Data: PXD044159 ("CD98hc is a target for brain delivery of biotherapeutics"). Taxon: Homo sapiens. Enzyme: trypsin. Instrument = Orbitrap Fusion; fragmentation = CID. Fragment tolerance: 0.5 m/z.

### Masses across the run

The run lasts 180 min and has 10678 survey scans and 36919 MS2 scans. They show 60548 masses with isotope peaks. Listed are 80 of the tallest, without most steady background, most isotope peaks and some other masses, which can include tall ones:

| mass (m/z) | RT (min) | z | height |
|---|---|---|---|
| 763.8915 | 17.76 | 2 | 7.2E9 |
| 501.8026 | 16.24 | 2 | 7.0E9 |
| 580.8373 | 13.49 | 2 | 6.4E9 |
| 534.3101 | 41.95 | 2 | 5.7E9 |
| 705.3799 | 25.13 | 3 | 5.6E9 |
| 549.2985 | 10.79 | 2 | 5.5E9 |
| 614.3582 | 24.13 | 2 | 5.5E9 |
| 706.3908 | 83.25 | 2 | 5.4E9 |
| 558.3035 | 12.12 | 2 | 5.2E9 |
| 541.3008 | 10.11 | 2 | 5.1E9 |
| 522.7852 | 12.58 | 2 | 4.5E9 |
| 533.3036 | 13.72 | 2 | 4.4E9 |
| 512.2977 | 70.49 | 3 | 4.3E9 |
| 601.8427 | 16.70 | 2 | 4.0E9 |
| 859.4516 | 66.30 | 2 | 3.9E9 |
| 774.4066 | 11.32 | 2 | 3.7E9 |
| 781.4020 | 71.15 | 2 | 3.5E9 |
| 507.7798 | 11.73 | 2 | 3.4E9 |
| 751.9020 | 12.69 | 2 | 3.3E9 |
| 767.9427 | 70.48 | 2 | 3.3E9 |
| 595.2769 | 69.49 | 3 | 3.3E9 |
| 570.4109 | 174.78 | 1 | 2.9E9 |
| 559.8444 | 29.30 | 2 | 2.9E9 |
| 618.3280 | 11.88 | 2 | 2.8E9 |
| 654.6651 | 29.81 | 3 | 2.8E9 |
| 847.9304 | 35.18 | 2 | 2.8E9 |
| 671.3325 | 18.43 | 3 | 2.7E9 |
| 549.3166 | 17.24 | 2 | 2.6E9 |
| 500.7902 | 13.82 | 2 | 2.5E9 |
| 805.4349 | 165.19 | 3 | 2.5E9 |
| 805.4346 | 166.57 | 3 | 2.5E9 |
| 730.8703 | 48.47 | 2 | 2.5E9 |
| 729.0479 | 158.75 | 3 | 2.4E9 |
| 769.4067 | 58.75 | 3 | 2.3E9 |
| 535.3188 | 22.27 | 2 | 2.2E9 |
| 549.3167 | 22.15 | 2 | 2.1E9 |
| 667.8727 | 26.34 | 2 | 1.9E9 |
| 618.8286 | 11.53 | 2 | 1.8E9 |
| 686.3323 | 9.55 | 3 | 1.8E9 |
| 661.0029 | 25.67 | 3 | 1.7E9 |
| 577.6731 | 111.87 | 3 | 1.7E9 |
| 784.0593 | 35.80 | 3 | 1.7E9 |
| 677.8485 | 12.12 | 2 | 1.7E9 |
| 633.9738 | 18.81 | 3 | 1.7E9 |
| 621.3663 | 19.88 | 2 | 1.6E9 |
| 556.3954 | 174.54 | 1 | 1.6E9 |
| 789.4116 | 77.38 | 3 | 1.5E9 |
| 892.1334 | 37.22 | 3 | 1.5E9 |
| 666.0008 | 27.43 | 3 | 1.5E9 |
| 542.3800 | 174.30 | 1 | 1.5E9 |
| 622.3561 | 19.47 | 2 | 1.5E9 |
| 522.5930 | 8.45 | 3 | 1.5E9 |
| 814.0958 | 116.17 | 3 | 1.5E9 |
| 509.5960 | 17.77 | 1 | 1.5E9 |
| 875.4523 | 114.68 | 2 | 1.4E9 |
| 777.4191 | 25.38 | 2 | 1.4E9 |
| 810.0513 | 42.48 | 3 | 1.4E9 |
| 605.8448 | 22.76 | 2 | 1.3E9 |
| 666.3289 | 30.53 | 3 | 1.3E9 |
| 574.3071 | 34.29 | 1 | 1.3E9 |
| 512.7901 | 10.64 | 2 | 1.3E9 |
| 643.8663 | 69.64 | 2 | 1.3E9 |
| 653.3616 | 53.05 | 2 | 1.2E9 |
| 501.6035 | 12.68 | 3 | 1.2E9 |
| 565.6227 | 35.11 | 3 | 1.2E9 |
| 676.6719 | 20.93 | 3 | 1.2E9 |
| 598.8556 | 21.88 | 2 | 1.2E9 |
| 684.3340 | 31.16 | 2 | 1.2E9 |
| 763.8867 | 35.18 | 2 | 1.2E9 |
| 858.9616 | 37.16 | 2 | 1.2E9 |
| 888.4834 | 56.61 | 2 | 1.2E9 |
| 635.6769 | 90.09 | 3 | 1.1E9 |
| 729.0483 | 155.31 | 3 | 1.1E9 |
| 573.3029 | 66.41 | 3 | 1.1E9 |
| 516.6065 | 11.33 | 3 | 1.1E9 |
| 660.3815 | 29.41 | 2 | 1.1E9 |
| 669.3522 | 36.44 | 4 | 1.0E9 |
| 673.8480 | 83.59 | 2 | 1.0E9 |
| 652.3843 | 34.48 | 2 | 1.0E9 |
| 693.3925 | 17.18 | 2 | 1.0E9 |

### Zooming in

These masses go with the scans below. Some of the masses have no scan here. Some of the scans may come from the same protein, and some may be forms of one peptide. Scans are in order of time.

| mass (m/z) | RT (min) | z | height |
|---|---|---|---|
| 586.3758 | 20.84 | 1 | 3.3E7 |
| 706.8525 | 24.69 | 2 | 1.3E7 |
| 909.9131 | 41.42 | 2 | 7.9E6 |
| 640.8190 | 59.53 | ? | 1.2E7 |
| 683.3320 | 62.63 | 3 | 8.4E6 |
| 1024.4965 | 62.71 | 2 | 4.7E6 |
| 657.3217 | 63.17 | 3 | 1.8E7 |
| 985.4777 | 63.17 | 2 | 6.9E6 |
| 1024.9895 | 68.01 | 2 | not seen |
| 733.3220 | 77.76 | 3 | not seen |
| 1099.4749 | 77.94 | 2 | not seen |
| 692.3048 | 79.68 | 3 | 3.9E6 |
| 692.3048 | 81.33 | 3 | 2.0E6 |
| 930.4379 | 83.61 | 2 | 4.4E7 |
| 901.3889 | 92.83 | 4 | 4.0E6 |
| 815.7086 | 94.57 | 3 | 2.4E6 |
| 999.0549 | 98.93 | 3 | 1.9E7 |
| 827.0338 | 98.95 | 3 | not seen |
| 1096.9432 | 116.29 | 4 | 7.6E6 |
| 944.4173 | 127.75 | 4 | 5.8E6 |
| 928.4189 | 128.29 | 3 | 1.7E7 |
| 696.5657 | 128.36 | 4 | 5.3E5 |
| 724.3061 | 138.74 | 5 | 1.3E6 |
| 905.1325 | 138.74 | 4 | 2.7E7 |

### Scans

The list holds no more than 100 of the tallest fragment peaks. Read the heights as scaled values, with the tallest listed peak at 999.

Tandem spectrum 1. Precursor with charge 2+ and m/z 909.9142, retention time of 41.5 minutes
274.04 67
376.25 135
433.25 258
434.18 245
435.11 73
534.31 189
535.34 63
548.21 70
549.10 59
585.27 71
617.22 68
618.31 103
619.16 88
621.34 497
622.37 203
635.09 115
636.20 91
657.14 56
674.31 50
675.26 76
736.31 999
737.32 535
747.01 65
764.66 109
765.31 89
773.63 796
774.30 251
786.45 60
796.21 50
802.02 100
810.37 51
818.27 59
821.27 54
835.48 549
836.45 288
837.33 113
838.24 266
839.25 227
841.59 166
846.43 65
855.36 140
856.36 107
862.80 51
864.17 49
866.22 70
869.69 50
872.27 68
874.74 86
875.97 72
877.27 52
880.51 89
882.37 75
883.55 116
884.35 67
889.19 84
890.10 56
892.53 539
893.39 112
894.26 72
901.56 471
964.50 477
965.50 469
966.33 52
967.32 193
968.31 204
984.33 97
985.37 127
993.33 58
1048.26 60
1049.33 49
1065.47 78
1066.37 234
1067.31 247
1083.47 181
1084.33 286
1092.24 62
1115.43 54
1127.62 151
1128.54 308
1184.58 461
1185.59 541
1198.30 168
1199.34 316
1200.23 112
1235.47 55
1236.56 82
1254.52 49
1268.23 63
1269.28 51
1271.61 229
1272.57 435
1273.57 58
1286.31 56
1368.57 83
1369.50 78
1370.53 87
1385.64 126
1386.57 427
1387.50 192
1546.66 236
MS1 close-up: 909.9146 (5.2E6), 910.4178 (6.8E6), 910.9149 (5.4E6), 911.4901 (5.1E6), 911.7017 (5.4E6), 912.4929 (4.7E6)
Matched peaks: 376.25: y1, 433.25: y2, 534.31: y3, 621.34: y4, 736.31: y5, 835.48: y6, 964.50: y7, 1127.62: y8, 1184.58: y9, 1271.61: y10, 1385.64: y11, 773.63: y12^2, 274.04: b2, 434.18: b3, 548.21: b4, 635.09: b5, 855.36: b7, 984.33: b8, 1083.47: b9, 1198.30: b10, 1386.57: b12, 1254.52: y10-17, 617.22: b5-18, 618.31: b5-17, 674.31: b6-18, 675.26: b6-17, 838.24: b7-17, 967.32: b8-17, 1065.47: b9-18, 1066.37: b9-17, 1368.57: b12-18 or y11-17, 435.11: b3 isotope, 535.34: y3 isotope, 622.37: y4 isotope, 737.32: y5 isotope, 836.45: y6 isotope, 1387.50: b12 isotope
Sequence: C[Carbamidomethyl]IC[Carbamidomethyl]NSGYEVDSTGK[TMT6plex] - 99%

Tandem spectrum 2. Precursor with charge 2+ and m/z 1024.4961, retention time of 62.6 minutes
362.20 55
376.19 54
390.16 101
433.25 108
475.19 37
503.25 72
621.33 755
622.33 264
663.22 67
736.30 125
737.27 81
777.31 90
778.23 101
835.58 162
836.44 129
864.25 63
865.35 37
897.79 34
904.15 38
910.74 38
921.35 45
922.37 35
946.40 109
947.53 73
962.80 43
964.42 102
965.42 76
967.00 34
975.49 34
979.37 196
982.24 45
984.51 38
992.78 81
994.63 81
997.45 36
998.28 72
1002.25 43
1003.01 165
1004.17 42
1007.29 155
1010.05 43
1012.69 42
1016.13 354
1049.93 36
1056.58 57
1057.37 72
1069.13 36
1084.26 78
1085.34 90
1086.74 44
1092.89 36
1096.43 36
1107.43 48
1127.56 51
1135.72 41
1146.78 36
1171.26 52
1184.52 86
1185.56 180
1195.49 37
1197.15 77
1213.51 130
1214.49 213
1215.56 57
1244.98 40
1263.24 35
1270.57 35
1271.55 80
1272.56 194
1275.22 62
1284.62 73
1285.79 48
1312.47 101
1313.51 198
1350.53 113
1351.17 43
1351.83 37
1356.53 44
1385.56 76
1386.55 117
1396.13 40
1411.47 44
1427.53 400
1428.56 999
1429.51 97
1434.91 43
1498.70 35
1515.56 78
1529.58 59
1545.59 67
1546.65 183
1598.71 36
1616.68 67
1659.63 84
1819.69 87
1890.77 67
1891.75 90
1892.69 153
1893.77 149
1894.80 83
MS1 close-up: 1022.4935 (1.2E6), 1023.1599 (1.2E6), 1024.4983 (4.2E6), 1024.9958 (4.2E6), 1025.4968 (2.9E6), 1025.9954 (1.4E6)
Against scan 1, this peptide measures about 229.16 Da heavier. Recurring here: that scan's y4, y5, y6, y7, y8, y9, y10 and y11. Moved by the same mass: scan 1's b2 to 503.25, b3 to 663.22, b4 to 777.31, b5 to 864.25, b8 to 1213.51.
Matched peaks: 376.19: y1, 433.25: y2, 621.33: y4, 736.30: y5, 835.58: y6, 964.42: y7, 1127.56: y8, 1184.52: y9, 1271.55: y10, 1385.56: y11, 1545.59: y12, 390.16: b1, 503.25: b2, 663.22: b3, 777.31: b4, 864.25: b5, 921.35: b6, 1213.51: b8, 1312.47: b9, 1427.53: b10, 946.40: y7-18, 1195.49: b8-18, 1598.71: b12-17, 362.20: a1, 475.19: a2, 1284.62: a9, 622.33: y4 isotope, 865.35: b5 isotope, 965.42: y7 isotope
Sequence: [TMT6plex]-C[Carbamidomethyl]IC[Carbamidomethyl]NSGYEVDSTGK[TMT6plex] - 99%

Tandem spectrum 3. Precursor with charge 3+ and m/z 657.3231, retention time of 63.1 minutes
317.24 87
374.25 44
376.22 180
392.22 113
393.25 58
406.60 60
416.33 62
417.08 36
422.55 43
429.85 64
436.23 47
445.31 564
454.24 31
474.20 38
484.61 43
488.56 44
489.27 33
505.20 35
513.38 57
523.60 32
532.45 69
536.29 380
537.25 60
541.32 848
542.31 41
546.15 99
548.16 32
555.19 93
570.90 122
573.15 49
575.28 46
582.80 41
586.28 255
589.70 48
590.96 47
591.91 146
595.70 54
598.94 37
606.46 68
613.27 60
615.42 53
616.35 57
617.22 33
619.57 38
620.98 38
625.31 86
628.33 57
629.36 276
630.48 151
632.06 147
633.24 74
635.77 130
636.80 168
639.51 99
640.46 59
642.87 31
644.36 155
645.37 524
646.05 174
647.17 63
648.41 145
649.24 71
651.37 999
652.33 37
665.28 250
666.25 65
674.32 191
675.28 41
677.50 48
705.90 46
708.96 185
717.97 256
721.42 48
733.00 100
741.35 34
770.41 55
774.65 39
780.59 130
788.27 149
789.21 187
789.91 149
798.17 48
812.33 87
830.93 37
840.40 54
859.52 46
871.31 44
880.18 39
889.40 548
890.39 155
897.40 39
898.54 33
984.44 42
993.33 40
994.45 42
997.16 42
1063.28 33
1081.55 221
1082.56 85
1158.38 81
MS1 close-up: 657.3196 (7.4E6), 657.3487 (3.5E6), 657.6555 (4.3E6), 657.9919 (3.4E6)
Matched peaks: 376.22: y1, 536.29: y2, 665.28: y3, 812.33: y4, 984.44: y6, 1081.55: y7, 541.32: y7^2, 591.91: y8^2, 575.28: b3, 674.32: b4, 788.27: b5, 889.40: b6, 445.31: b6^2, 1158.38: b9, 717.97: b11^2, 570.90: b9-18^2, 644.36: b10-18^2, 708.96: b11-18^2, 651.37: prec-18^3, 537.25: y2 isotope, 666.25: y3 isotope, 675.28: b4 isotope, 890.39: b6 isotope, 1082.56: y7 isotope
Sequence: [TMT6plex]-GQC[Carbamidomethyl]VNTPGDFEC[Carbamidomethyl]K[TMT6plex] - 99%

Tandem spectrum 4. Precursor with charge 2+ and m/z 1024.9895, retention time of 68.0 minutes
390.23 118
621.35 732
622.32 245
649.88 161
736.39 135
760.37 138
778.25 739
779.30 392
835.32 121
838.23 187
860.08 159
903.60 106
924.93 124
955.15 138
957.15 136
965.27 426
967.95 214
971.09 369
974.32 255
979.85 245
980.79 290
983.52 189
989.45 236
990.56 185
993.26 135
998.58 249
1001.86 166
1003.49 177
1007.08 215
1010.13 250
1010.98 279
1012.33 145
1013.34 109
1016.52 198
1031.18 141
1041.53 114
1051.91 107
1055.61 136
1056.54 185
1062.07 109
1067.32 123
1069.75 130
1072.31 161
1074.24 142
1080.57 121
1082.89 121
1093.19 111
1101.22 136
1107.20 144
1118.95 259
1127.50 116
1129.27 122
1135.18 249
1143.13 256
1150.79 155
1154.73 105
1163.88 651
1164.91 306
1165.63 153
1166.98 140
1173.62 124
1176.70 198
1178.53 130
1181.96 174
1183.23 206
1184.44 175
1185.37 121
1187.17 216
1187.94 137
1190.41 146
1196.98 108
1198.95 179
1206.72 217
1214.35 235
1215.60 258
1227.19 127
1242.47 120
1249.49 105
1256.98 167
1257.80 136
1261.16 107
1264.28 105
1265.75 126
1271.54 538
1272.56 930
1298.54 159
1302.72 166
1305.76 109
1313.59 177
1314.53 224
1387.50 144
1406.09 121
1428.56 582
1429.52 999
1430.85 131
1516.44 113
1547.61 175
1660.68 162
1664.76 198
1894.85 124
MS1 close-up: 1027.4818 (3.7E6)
Against scan 2, the neutral mass is about 0.99 Da heavier. Shared peaks include scan 2's b1, y4, y5, y6, y8 and y10.
Matched peaks: 621.35: y4, 736.39: y5, 835.32: y6, 1127.50: y8, 1271.54: y10, 390.23: b1, 778.25: b4, 1214.35: b8, 1313.59: b9, 1428.56: b10, 1067.32: b7-18, 622.32: y4 isotope, 779.30: b4 isotope
Sequence: [TMT6plex]-C[Carbamidomethyl]IC[Carbamidomethyl]N[Deamidated]SGYEVDSTGK[TMT6plex] - 98%

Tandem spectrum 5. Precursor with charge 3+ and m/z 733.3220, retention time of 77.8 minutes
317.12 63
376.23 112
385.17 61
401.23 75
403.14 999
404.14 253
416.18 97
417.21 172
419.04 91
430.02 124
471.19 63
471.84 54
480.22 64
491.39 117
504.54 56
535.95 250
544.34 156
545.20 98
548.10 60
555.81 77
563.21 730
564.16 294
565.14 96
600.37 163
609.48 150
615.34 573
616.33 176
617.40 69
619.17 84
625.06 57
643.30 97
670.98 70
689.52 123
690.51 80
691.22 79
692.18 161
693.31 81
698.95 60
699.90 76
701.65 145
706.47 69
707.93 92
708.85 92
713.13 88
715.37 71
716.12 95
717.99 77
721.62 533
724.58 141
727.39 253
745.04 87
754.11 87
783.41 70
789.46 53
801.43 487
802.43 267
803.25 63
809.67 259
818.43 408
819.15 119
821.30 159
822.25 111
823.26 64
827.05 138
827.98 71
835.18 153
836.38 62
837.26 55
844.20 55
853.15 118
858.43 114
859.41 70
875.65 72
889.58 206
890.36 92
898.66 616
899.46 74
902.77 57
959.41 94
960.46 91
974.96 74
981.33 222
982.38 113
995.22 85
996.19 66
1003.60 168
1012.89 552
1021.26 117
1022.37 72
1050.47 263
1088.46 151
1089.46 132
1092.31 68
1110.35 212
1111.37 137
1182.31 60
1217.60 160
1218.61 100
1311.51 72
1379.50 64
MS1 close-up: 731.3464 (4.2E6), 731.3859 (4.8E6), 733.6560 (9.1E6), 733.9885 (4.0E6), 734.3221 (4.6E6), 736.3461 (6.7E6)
Matched peaks: 403.14: y3, 563.21: y4, 692.18: y5, 821.30: y6, 981.33: y7, 491.39: y7^2, 1110.35: y8, 555.81: y8^2, 317.12: b1, 416.18: b2, 544.34: b4, 615.34: b5, 801.43: b6, 858.43: b7, 959.41: b8, 480.22: b8^2, 1088.46: b9, 1217.60: b10, 609.48: b10^2, 689.52: b11^2, 754.11: b12^2, 818.43: b13^2, 898.66: b14^2, 1012.89: b16^2, 385.17: y3-18, 1379.50: y11-18, 471.19: b8-18^2, 535.95: b9-18^2, 600.37: b10-18^2, 745.04: b12-18^2, 889.58: b14-18^2, 1003.60: b16-18^2, 727.39: prec-18^3, 404.14: y3 isotope, 564.16: y4 isotope, 616.33: b5 isotope, 693.31: y5 isotope, 802.43: b6 isotope, 859.41: b7 isotope, 982.38: y7 isotope, 1089.46: b9 isotope, 1111.37: y8 isotope, 1218.61: b10 isotope
Sequence: [TMT6plex]-SVGAAWGTEEC[Carbamidomethyl]EEC[Carbamidomethyl]PMR - 99%

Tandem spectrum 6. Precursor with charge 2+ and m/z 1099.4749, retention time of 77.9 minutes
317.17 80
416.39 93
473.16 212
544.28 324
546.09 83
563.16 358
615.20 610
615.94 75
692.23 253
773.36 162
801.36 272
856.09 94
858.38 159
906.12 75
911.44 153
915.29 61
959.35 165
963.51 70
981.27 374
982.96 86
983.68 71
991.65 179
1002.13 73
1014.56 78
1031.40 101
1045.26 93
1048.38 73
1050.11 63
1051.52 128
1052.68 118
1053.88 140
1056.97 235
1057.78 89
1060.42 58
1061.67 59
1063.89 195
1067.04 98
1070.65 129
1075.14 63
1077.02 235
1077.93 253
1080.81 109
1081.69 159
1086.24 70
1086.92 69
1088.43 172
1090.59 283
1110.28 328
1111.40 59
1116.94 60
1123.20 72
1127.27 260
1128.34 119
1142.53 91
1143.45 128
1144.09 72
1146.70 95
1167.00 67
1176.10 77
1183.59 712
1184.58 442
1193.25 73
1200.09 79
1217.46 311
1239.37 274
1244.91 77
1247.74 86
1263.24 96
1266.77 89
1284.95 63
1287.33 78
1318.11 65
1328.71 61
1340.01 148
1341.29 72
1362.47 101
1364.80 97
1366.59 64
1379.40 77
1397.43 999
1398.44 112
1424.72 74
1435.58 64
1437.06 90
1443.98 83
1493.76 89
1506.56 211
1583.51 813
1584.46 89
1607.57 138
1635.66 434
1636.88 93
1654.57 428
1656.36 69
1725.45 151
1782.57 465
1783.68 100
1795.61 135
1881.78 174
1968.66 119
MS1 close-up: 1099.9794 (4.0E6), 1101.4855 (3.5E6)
The same neutral mass as scan 5, in a different charge state and at about the same time. Recurring here: that scan's b7, b8, b9, b10, y4, y5, y7 and y8.
Matched peaks: 563.16: y4, 692.23: y5, 981.27: y7, 1110.28: y8, 1239.37: y9, 1397.43: y11, 1583.51: y12, 1654.57: y13, 1725.45: y14, 1782.57: y15, 1881.78: y16, 317.17: b1, 473.16: b3, 544.28: b4, 615.20: b5, 801.36: b6, 858.38: b7, 959.35: b8, 1088.43: b9, 1217.46: b10, 1506.56: b12, 1635.66: b13, 1795.61: b14, 546.09: y4-17, 1379.40: y11-18, 773.36: a6, 1060.42: a9, 1090.59: prec-18^2, 1111.40: y8 isotope, 1398.44: y11 isotope, 1584.46: y12 isotope, 1783.68: y15 isotope
Sequence: [TMT6plex]-SVGAAWGTEEC[Carbamidomethyl]EEC[Carbamidomethyl]PMR - 99%

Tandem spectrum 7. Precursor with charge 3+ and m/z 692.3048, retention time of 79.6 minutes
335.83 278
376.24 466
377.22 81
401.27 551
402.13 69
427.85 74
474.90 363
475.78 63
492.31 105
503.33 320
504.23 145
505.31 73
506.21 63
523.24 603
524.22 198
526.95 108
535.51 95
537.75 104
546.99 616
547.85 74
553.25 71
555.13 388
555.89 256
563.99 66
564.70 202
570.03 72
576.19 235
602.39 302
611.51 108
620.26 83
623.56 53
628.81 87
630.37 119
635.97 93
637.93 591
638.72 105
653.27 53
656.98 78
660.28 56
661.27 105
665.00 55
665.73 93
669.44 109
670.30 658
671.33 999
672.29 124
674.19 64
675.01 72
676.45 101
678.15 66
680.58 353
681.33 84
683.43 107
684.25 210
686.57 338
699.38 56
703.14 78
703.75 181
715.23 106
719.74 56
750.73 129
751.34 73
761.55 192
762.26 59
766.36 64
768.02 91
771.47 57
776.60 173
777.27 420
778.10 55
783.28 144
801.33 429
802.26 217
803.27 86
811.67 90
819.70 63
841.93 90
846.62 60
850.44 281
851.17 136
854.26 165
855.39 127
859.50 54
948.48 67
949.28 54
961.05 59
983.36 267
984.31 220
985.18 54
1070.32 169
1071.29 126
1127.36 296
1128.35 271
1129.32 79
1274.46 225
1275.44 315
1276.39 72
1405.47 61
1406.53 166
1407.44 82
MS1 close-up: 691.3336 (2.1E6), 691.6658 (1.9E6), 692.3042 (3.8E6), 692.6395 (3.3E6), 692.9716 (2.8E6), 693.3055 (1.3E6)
Matched peaks: 376.24: y1, 523.24: y2, 670.30: y3, 335.83: y3^2, 801.33: y4, 401.27: y4^2, 948.48: y5, 474.90: y5^2, 503.33: y6^2, 546.99: y7^2, 611.51: y8^2, 854.26: b5, 983.36: b6, 492.31: b6^2, 1070.32: b7, 1127.36: b8, 564.70: b8^2, 1274.46: b9, 637.93: b9^2, 1405.47: b10, 703.75: b10^2, 777.27: b11^2, 850.44: b12^2, 653.27: y3-17, 783.28: y4-18, 537.75: y7-18^2, 602.39: y8-18^2, 555.13: b8-18^2, 628.81: b9-18^2, 686.57: prec-18^3, 377.22: y1 isotope, 524.22: y2 isotope, 802.26: y4 isotope, 1071.29: b7 isotope
Sequence: [TMT6plex]-C[Carbamidomethyl]DEGYESGFMM[Oxidation]M[Oxidation]K[TMT6plex] - 99%

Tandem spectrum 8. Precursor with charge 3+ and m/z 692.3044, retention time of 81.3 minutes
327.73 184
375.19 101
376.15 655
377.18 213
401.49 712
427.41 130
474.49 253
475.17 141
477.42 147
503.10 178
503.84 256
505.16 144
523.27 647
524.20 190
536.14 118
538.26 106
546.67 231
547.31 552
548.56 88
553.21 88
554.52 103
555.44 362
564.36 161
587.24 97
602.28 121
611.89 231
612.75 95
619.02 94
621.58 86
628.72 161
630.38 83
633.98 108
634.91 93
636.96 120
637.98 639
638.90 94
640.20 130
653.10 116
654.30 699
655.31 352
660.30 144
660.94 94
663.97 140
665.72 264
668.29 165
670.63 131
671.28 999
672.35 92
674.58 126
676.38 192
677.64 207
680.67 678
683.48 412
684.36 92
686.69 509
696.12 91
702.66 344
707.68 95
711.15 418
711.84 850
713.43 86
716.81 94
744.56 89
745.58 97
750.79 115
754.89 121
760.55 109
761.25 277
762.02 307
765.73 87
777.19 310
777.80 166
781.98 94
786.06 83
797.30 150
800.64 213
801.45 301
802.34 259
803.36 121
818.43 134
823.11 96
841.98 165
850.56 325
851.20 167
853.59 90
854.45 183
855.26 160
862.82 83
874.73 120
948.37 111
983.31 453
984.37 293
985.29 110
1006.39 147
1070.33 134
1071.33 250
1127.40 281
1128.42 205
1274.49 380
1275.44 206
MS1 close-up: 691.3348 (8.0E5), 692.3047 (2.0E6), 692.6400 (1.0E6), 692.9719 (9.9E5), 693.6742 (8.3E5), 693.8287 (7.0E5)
The same precursor as scan 7, but 2 min later. A modification may sit on another residue here, which would move the fragments between the two sites. The peaks in common include that scan's b11^2, b12^2, y1, y2, y4, y5, y6^2 and y7^2.
Matched peaks: 376.15: y1, 523.27: y2, 654.30: y3, 801.45: y4, 948.37: y5, 503.10: y6^2, 546.67: y7^2, 786.06: y11^2, 505.16: b2, 983.31: b6, 1070.33: b7, 1127.40: b8, 564.36: b8^2, 1274.49: b9, 637.98: b9^2, 711.15: b10^2, 777.19: b11^2, 850.56: b12^2, 555.44: b8-18^2, 377.18: y1 isotope, 524.20: y2 isotope, 655.31: y3 isotope, 984.37: b6 isotope, 1128.42: b8 isotope, 1275.44: b9 isotope
Sequence: [TMT6plex]-C[Carbamidomethyl]DEGYESGFM[Oxidation]MM[Oxidation]K[TMT6plex] - 95%

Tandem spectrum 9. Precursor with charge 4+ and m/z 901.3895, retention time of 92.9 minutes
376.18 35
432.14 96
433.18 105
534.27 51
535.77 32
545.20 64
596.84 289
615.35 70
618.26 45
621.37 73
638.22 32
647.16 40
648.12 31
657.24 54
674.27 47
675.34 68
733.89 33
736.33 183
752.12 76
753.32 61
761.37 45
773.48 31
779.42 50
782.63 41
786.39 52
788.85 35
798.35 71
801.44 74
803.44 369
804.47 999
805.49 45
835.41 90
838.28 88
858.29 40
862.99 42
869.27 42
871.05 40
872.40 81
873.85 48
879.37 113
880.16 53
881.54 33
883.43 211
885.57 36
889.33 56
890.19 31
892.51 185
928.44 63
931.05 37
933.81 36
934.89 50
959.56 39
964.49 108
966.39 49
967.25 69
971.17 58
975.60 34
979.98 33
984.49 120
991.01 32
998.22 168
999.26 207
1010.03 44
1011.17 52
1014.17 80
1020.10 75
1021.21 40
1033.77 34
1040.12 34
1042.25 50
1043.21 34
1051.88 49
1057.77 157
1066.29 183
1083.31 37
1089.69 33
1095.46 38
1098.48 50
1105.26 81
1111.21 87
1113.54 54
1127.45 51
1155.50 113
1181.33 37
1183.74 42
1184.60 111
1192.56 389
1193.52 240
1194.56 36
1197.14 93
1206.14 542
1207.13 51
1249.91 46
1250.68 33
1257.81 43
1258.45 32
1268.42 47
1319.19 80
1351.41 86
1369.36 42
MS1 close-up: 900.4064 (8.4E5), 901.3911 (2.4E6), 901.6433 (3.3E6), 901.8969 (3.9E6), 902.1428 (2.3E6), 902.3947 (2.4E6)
Compared with scan 5, this peptide measures about 1404.58 Da heavier. The peaks in common include scan 5's b5, b6 and b8.
Matched peaks: 432.14: y3, 674.27: y5, 803.44: y6, 966.39: y7, 1095.46: y8, 1192.56: y9, 596.84: y9^2, 984.49: y15^2, 1113.54: y17^2, 615.35: b5, 801.44: b6, 959.56: b8, 1155.50: b18^2, 1206.14: b19^2, 1184.60: y18-18^2, 1197.14: b19-18^2
Sequence: [TMT6plex]-SVGAAWGTEEC[Carbamidomethyl]EEC[Carbamidomethyl]PM[Oxidation]RNTPEYEELC[Carbamidomethyl]PR - 70%; or [TMT6plex]-SVGAAWGTEEC[Carbamidomethyl]EEC[Carbamidomethyl]P[Oxidation]MRNTPEYEELC[Carbamidomethyl]PR - 30%

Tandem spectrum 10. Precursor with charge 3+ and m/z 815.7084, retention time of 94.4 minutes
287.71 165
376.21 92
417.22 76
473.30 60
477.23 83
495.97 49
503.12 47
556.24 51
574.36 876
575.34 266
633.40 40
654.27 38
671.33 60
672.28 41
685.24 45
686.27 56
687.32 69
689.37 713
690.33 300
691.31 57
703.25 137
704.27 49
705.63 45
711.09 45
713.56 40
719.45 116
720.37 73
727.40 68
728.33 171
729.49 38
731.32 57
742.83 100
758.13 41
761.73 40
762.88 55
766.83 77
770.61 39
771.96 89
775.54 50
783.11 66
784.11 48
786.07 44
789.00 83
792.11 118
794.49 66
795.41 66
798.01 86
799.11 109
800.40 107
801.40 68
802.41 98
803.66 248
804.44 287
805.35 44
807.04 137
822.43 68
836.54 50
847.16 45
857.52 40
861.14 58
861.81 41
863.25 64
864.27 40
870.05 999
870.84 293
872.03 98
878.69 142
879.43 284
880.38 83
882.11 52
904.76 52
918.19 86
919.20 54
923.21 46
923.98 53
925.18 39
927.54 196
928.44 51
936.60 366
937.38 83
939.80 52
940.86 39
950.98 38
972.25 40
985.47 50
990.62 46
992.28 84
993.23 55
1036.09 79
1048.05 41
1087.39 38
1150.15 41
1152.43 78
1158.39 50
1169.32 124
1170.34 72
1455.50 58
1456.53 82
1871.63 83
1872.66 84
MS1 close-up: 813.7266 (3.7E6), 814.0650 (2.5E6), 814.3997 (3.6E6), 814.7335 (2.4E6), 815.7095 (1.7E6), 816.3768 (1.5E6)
Matched peaks: 376.21: y1, 477.23: y2, 574.36: y3, 287.71: y3^2, 689.37: y4, 802.41: y5, 990.62: y7, 727.40: y11^2, 792.11: y12^2, 703.25: b7, 863.25: b8, 992.28: b9, 1152.43: b10, 1455.50: b13, 728.33: b13^2, 771.96: b14^2, 822.43: b15^2, 878.69: b16^2, 1871.63: b17, 936.60: b17^2, 556.24: y3-18, 671.33: y4-18, 685.24: b7-18, 686.27: b7-17, 719.45: b13-18^2, 762.88: b14-18^2, 870.05: b16-18^2, 927.54: b17-18^2, 575.34: y3 isotope, 690.33: y4 isotope, 704.27: b7 isotope, 864.27: b8 isotope, 993.23: b9 isotope, 1872.66: b17 isotope
Sequence: NSPGSFIC[Carbamidomethyl]EC[Carbamidomethyl]SSESTLDPTK[TMT6plex] - 99%

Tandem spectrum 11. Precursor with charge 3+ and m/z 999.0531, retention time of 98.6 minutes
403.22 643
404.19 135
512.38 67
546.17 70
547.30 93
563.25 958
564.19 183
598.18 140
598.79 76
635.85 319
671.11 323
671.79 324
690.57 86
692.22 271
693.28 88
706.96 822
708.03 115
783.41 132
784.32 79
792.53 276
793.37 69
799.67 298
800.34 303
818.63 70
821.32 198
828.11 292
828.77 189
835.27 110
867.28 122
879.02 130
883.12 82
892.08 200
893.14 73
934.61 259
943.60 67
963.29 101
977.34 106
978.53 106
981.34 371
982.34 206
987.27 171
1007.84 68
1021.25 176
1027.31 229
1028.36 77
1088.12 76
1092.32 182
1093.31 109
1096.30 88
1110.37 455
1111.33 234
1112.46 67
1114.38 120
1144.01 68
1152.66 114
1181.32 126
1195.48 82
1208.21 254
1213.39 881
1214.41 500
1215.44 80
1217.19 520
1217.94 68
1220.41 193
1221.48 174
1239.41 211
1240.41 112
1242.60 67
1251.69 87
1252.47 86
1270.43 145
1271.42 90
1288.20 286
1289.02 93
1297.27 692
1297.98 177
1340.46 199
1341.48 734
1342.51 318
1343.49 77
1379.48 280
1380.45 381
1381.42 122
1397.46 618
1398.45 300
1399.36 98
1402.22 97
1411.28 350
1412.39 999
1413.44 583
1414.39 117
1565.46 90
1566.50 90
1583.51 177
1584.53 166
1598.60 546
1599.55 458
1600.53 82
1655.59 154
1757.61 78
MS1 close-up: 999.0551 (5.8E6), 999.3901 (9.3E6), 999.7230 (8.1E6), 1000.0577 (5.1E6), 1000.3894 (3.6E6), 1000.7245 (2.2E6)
Compared with scan 5, the neutral mass is about 797.19 Da heavier. The peaks in common include scan 5's y3, y4, y5, y6, y7 and y8. Shifted by that mass: that scan's b1 to 1114.38 (b7 here), b2 to 1213.39 (b8 here), b4 to 1341.48 (b10 here), b5 to 1412.39 (b11 here), b6 to 1598.60 (b12 here).
Matched peaks: 403.22: y3, 563.25: y4, 692.22: y5, 821.32: y6, 981.34: y7, 1110.37: y8, 1239.41: y9, 1340.46: y10, 1397.46: y11, 1583.51: y12, 792.53: y12^2, 892.08: y15^2, 547.30: b3, 867.28: b5, 1027.31: b6, 1114.38: b7, 1213.39: b8, 1270.43: b9, 635.85: b9^2, 1341.48: b10, 1412.39: b11, 706.96: b11^2, 1598.60: b12, 799.67: b12^2, 1655.59: b13, 828.77: b13^2, 879.02: b14^2, 943.60: b15^2, 1007.84: b16^2, 1088.12: b17^2, 1152.66: b18^2, 1217.19: b19^2, 1297.27: b20^2, 1411.28: b22^2, 546.17: y4-17, 963.29: y7-18, 1092.32: y8-18, 1379.48: y11-18, 783.41: y12-18^2, 1096.30: b7-18, 1195.48: b8-18, 1402.22: b22-18^2, 404.19: y3 isotope, 564.19: y4 isotope, 693.28: y5 isotope, 982.34: y7 isotope, 1028.36: b6 isotope, 1111.33: y8 isotope, 1214.41: b8 isotope, 1240.41: y9 isotope, 1271.42: b9 isotope, 1342.51: b10 isotope, 1398.45: y11 isotope, 1413.44: b11 isotope, 1584.53: y12 isotope, 1599.55: b12 isotope
Sequence: [TMT6plex]-MDAC[Carbamidomethyl]C[Carbamidomethyl]C[Carbamidomethyl]SVGAAWGTEEC[Carbamidomethyl]EEC[Carbamidomethyl]PMR - 99%

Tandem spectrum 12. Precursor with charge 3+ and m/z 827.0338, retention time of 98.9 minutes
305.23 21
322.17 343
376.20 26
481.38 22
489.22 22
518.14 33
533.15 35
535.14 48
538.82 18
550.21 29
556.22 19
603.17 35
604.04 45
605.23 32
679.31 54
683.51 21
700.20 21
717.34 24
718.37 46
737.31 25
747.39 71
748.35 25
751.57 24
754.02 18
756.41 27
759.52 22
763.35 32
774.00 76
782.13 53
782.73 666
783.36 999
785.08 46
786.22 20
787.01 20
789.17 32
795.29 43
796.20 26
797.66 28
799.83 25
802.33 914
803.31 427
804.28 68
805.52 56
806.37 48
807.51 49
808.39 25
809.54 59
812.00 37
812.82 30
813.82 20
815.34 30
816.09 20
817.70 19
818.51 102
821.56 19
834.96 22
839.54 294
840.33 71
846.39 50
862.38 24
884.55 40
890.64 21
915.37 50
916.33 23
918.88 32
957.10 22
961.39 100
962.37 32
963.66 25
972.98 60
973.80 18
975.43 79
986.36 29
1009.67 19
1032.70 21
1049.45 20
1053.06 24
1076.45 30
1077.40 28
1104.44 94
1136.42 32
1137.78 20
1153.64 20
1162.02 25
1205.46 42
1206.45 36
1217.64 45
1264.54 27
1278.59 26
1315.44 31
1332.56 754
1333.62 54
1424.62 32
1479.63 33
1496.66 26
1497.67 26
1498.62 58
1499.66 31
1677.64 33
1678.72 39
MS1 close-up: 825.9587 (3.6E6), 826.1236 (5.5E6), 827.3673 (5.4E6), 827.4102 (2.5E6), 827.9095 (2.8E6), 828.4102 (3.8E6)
Matched peaks: 535.14: y5, 802.33: y8, 915.37: y9, 986.36: y10, 862.38: b6, 961.39: b7, 1076.45: b8, 1205.46: b9, 782.73: b12^2, 1677.64: b13, 839.54: b13^2, 518.14: y5-17, 803.31: y8 isotope, 962.37: b7 isotope, 1206.45: b9 isotope, 1678.72: b13 isotope
Sequence: [TMT6plex]-TGAC[Carbamidomethyl]QDVDEC[Carbamidomethyl]QAIPGLC[Carbamidomethyl]QGGN - 90%

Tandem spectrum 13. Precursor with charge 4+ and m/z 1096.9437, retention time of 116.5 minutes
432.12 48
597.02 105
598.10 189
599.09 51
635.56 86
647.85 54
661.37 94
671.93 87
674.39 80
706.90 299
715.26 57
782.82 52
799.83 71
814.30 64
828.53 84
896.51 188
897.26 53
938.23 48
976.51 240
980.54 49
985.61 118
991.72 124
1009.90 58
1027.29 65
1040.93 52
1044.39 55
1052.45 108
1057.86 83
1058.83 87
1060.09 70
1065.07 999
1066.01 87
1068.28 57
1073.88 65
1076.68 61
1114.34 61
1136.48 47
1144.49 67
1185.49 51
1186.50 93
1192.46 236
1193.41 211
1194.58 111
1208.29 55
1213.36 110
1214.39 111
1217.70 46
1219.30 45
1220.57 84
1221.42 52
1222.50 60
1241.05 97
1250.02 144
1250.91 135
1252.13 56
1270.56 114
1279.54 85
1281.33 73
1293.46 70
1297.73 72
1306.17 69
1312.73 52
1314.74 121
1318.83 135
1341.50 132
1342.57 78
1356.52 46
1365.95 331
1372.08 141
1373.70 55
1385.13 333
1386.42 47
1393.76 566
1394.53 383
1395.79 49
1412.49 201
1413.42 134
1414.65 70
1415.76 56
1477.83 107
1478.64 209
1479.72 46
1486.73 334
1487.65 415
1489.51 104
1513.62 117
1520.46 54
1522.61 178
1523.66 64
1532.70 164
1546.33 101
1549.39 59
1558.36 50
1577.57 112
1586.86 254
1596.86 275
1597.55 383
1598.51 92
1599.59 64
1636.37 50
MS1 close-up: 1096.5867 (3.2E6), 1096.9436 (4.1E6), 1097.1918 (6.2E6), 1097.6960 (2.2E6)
Matched peaks: 432.12: y3, 674.39: y5, 1192.46: y9, 597.02: y9^2, 1293.46: y10, 896.51: y14^2, 976.51: y15^2, 1040.93: y16^2, 1250.02: y19^2, 1314.74: y20^2, 1393.76: y22^2, 1486.73: y23^2, 991.72: y23^3, 1522.61: y24^2, 1057.86: y26^3, 1027.29: b6, 1114.34: b7, 1213.36: b8, 1270.56: b9, 1341.50: b10, 1412.49: b11, 1489.51: b23^2, 1546.33: b24^2, 1596.86: b25^2, 1241.05: y19-18^2, 1193.41: y9 isotope, 1342.57: b10 isotope, 1413.42: b11 isotope
Sequence: [TMT6plex]-MDAC[Carbamidomethyl]C[Carbamidomethyl]C[Carbamidomethyl]SVGAAWGTEEC[Carbamidomethyl]EEC[Carbamidomethyl]PMRNTPEYEELC[Carbamidomethyl]PR at M+1 - 80%; or none of these - 20%

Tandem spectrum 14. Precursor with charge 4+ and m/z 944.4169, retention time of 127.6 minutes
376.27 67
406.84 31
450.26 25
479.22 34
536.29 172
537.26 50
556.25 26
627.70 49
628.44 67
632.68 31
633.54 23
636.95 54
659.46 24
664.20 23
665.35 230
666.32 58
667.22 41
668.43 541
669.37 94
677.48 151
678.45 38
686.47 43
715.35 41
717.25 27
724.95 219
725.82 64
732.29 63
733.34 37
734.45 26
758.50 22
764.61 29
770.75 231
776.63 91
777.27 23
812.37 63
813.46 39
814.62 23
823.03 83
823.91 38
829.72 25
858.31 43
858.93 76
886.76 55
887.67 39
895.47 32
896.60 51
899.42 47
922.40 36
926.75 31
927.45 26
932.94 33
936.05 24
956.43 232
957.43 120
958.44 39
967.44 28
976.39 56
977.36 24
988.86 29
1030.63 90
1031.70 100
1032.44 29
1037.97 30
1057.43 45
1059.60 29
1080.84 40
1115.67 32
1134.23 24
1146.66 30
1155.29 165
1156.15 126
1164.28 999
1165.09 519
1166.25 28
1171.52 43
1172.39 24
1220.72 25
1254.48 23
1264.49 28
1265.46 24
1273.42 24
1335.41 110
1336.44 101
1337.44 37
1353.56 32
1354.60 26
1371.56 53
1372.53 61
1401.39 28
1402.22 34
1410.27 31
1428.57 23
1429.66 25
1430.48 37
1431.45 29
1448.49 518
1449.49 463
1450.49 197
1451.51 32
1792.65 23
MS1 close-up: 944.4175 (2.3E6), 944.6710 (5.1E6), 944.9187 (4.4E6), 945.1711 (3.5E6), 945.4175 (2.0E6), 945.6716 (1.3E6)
Matched peaks: 376.27: y1, 536.29: y2, 665.35: y3, 812.37: y4, 899.42: y5, 956.43: y6, 1030.63: y16^2, 1115.67: y18^2, 1164.28: y19^2, 1220.72: y20^2, 732.29: b7, 976.39: b9, 1264.49: b11, 1335.41: b12, 668.43: b12^2, 1448.49: b13, 724.95: b13^2, 1430.48: b13-18, 537.26: y2 isotope, 666.32: y3 isotope, 733.34: b7 isotope, 813.46: y4 isotope, 957.43: y6 isotope, 977.36: b9 isotope, 1265.46: b11 isotope, 1336.44: b12 isotope, 1431.45: b13-18 isotope, 1449.49: b13 isotope
Sequence: TGAC[Carbamidomethyl]QDVDEC[Carbamidomethyl]QAIPGLC[Carbamidomethyl]QGGNC[Carbamidomethyl]INTVGSFEC[Carbamidomethyl]K[TMT6plex] - 99%

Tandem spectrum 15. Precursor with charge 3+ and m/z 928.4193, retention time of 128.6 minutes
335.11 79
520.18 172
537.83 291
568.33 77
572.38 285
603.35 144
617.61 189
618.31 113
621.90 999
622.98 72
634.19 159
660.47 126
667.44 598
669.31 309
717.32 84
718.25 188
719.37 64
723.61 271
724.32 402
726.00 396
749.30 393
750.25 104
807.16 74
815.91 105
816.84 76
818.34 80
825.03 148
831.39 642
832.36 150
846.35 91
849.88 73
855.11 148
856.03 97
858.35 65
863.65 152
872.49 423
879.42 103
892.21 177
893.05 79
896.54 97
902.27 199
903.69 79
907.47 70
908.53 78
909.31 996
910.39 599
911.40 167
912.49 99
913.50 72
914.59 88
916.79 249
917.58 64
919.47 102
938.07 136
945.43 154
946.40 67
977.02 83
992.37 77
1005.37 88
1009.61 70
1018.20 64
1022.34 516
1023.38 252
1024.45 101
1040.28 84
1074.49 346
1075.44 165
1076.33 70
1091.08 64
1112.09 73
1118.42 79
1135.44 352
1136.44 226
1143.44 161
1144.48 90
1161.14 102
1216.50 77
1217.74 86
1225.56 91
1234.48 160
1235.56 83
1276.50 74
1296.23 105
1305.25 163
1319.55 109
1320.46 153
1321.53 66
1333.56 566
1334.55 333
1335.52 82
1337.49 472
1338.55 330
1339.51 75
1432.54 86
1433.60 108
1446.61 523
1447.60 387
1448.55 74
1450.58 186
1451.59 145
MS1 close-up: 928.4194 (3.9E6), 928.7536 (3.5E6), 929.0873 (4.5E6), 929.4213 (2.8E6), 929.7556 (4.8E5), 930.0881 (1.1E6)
Matched peaks: 335.11: y2, 520.18: y4, 634.19: y5, 749.30: y6, 909.31: y7, 1022.34: y8, 1135.44: y9, 568.33: y9^2, 1337.49: y11, 669.31: y11^2, 1450.58: y12, 726.00: y12^2, 977.02: y16^2, 1091.08: y18^2, 603.35: b3, 718.25: b4, 831.39: b5, 945.43: b6, 1074.49: b7, 1234.48: b8, 1333.56: b9, 667.44: b9^2, 1446.61: b10, 724.32: b10^2, 825.03: b12^2, 938.07: b14^2, 1018.20: b15^2, 1161.14: b18^2, 1305.25: b20^2, 892.21: y7-17, 1005.37: y8-17, 1118.42: y9-17, 1319.55: y11-18, 1320.46: y11-17, 1432.54: y12-18, 1433.60: y12-17, 846.35: y14-18^2, 815.91: b12-18^2, 872.49: b13-18^2, 1296.23: b20-18^2, 719.37: b4 isotope, 750.25: y6 isotope, 832.36: b5 isotope, 893.05: y7-17 isotope, 910.39: y7 isotope, 946.40: b6 isotope, 1023.38: y8 isotope, 1136.44: y9 isotope, 1235.56: b8 isotope, 1321.53: y11-17 isotope, 1334.55: b9 isotope, 1338.55: y11 isotope, 1447.60: b10 isotope, 1451.59: y12 isotope
Sequence: [TMT6plex]-NC[Carbamidomethyl]VDINEC[Carbamidomethyl]VLN[Deamidated]SLLC[Carbamidomethyl]DNGQC[Carbamidomethyl]R - 85%; or none of these - 15%

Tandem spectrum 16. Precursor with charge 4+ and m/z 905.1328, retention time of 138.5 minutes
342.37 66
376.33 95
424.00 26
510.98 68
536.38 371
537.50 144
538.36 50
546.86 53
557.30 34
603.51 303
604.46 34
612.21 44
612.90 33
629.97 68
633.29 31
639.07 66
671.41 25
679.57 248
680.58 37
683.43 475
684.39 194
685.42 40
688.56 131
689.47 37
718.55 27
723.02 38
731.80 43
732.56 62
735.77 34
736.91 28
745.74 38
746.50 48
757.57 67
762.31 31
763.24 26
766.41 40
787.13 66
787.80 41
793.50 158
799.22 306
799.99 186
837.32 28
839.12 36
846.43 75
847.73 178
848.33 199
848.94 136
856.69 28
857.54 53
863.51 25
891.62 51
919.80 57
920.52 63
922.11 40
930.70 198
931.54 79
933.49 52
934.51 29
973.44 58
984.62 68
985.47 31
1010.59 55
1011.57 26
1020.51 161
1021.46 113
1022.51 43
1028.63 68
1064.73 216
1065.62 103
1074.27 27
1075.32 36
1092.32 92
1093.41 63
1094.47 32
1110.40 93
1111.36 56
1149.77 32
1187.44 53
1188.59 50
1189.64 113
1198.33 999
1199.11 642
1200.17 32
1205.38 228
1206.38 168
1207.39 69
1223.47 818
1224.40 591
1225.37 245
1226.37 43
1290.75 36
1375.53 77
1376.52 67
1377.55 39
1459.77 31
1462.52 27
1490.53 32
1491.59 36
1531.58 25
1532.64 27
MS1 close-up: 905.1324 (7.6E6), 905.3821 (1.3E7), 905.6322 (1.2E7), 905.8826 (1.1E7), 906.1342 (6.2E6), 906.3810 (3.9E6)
Matched peaks: 376.33: y1, 536.38: y2, 683.43: y3, 846.43: y4, 933.49: y5, 1020.51: y6, 984.62: y15^2, 1064.73: y16^2, 1149.77: y18^2, 1198.33: y19^2, 633.29: b5, 762.31: b6, 1110.40: b9, 1223.47: b10, 1490.53: b13, 1205.38: b10-18, 1092.32: b9-18 or b19^2, 537.50: y2 isotope, 684.39: y3 isotope, 934.51: y5 isotope, 1021.46: y6 isotope, 1111.36: b9 isotope, 1206.38: b10-18 isotope, 1224.40: b10 isotope, 1491.59: b13 isotope
Sequence: C[Carbamidomethyl]EDIDEC[Carbamidomethyl]STIPGIC[Carbamidomethyl]EGGEC[Carbamidomethyl]TNTVSSYFC[Carbamidomethyl]K[TMT6plex] - 99%

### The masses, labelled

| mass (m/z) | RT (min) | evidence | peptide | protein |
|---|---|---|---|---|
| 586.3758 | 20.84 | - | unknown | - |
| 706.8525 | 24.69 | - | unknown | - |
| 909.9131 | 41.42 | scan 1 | C[Carbamidomethyl]IC[Carbamidomethyl]NSGYEVDSTGK[TMT6plex] | FBN1 |
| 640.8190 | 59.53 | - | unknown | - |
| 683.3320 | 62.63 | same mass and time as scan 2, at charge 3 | [TMT6plex]-C[Carbamidomethyl]IC[Carbamidomethyl]NSGYEVDSTGK[TMT6plex] | FBN1 |
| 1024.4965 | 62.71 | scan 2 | [TMT6plex]-C[Carbamidomethyl]IC[Carbamidomethyl]NSGYEVDSTGK[TMT6plex] | FBN1 |
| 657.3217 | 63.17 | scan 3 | [TMT6plex]-GQC[Carbamidomethyl]VNTPGDFEC[Carbamidomethyl]K[TMT6plex] | FBN1 |
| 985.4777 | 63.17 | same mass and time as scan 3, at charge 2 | [TMT6plex]-GQC[Carbamidomethyl]VNTPGDFEC[Carbamidomethyl]K[TMT6plex] | FBN1 |
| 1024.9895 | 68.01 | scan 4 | [TMT6plex]-C[Carbamidomethyl]IC[Carbamidomethyl]N[Deamidated]SGYEVDSTGK[TMT6plex] | FBN1 |
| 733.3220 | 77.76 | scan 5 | [TMT6plex]-SVGAAWGTEEC[Carbamidomethyl]EEC[Carbamidomethyl]PMR | FBN1 |
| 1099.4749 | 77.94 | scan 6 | [TMT6plex]-SVGAAWGTEEC[Carbamidomethyl]EEC[Carbamidomethyl]PMR | FBN1 |
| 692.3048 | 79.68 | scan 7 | [TMT6plex]-C[Carbamidomethyl]DEGYESGFMM[Oxidation]M[Oxidation]K[TMT6plex] | FBN1 |
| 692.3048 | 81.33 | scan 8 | [TMT6plex]-C[Carbamidomethyl]DEGYESGFM[Oxidation]MM[Oxidation]K[TMT6plex] | FBN1 |
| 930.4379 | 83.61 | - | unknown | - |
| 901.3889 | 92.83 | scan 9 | [TMT6plex]-SVGAAWGTEEC[Carbamidomethyl]EEC[Carbamidomethyl]PM[Oxidation]RNTPEYEELC[Carbamidomethyl]PR (site uncertain) | FBN1 |
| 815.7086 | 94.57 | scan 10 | NSPGSFIC[Carbamidomethyl]EC[Carbamidomethyl]SSESTLDPTK[TMT6plex] | FBN1 |
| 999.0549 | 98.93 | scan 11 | [TMT6plex]-MDAC[Carbamidomethyl]C[Carbamidomethyl]C[Carbamidomethyl]SVGAAWGTEEC[Carbamidomethyl]EEC[Carbamidomethyl]PMR | FBN1 |
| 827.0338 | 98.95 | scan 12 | [TMT6plex]-TGAC[Carbamidomethyl]QDVDEC[Carbamidomethyl]QAIPGLC[Carbamidomethyl]QGGN | FBN1 (or a close relative) |
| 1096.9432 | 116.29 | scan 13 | [TMT6plex]-MDAC[Carbamidomethyl]C[Carbamidomethyl]C[Carbamidomethyl]SVGAAWGTEEC[Carbamidomethyl]EEC[Carbamidomethyl]PMRNTPEYEELC[Carbamidomethyl]PR at M+1 (uncertain) | FBN1, if the peptide is right |
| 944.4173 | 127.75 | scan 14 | TGAC[Carbamidomethyl]QDVDEC[Carbamidomethyl]QAIPGLC[Carbamidomethyl]QGGNC[Carbamidomethyl]INTVGSFEC[Carbamidomethyl]K[TMT6plex] | FBN1 |
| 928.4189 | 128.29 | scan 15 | [TMT6plex]-NC[Carbamidomethyl]VDINEC[Carbamidomethyl]VLN[Deamidated]SLLC[Carbamidomethyl]DNGQC[Carbamidomethyl]R | FBN1 |
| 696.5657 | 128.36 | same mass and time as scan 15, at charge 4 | [TMT6plex]-NC[Carbamidomethyl]VDINEC[Carbamidomethyl]VLN[Deamidated]SLLC[Carbamidomethyl]DNGQC[Carbamidomethyl]R | FBN1 |
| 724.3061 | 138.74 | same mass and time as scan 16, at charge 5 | C[Carbamidomethyl]EDIDEC[Carbamidomethyl]STIPGIC[Carbamidomethyl]EGGEC[Carbamidomethyl]TNTVSSYFC[Carbamidomethyl]K[TMT6plex] | FBN1 |
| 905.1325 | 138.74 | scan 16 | C[Carbamidomethyl]EDIDEC[Carbamidomethyl]STIPGIC[Carbamidomethyl]EGGEC[Carbamidomethyl]TNTVSSYFC[Carbamidomethyl]K[TMT6plex] | FBN1 |

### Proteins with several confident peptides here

- Scans 1, 2, 3, 4, 5, 6, 7, 8, 9, 10, 11, 12, 14, 15 and 16: 11 peptides of Fibrillin-1 (FBN1, P35555). These scans cover residues 241-272, 286-314, 748-782, 823-842, 977-1010 and 1084-1109 of its 2871 residues. 1 of the peptides could also come from a close relative. Scan 13 may belong here too.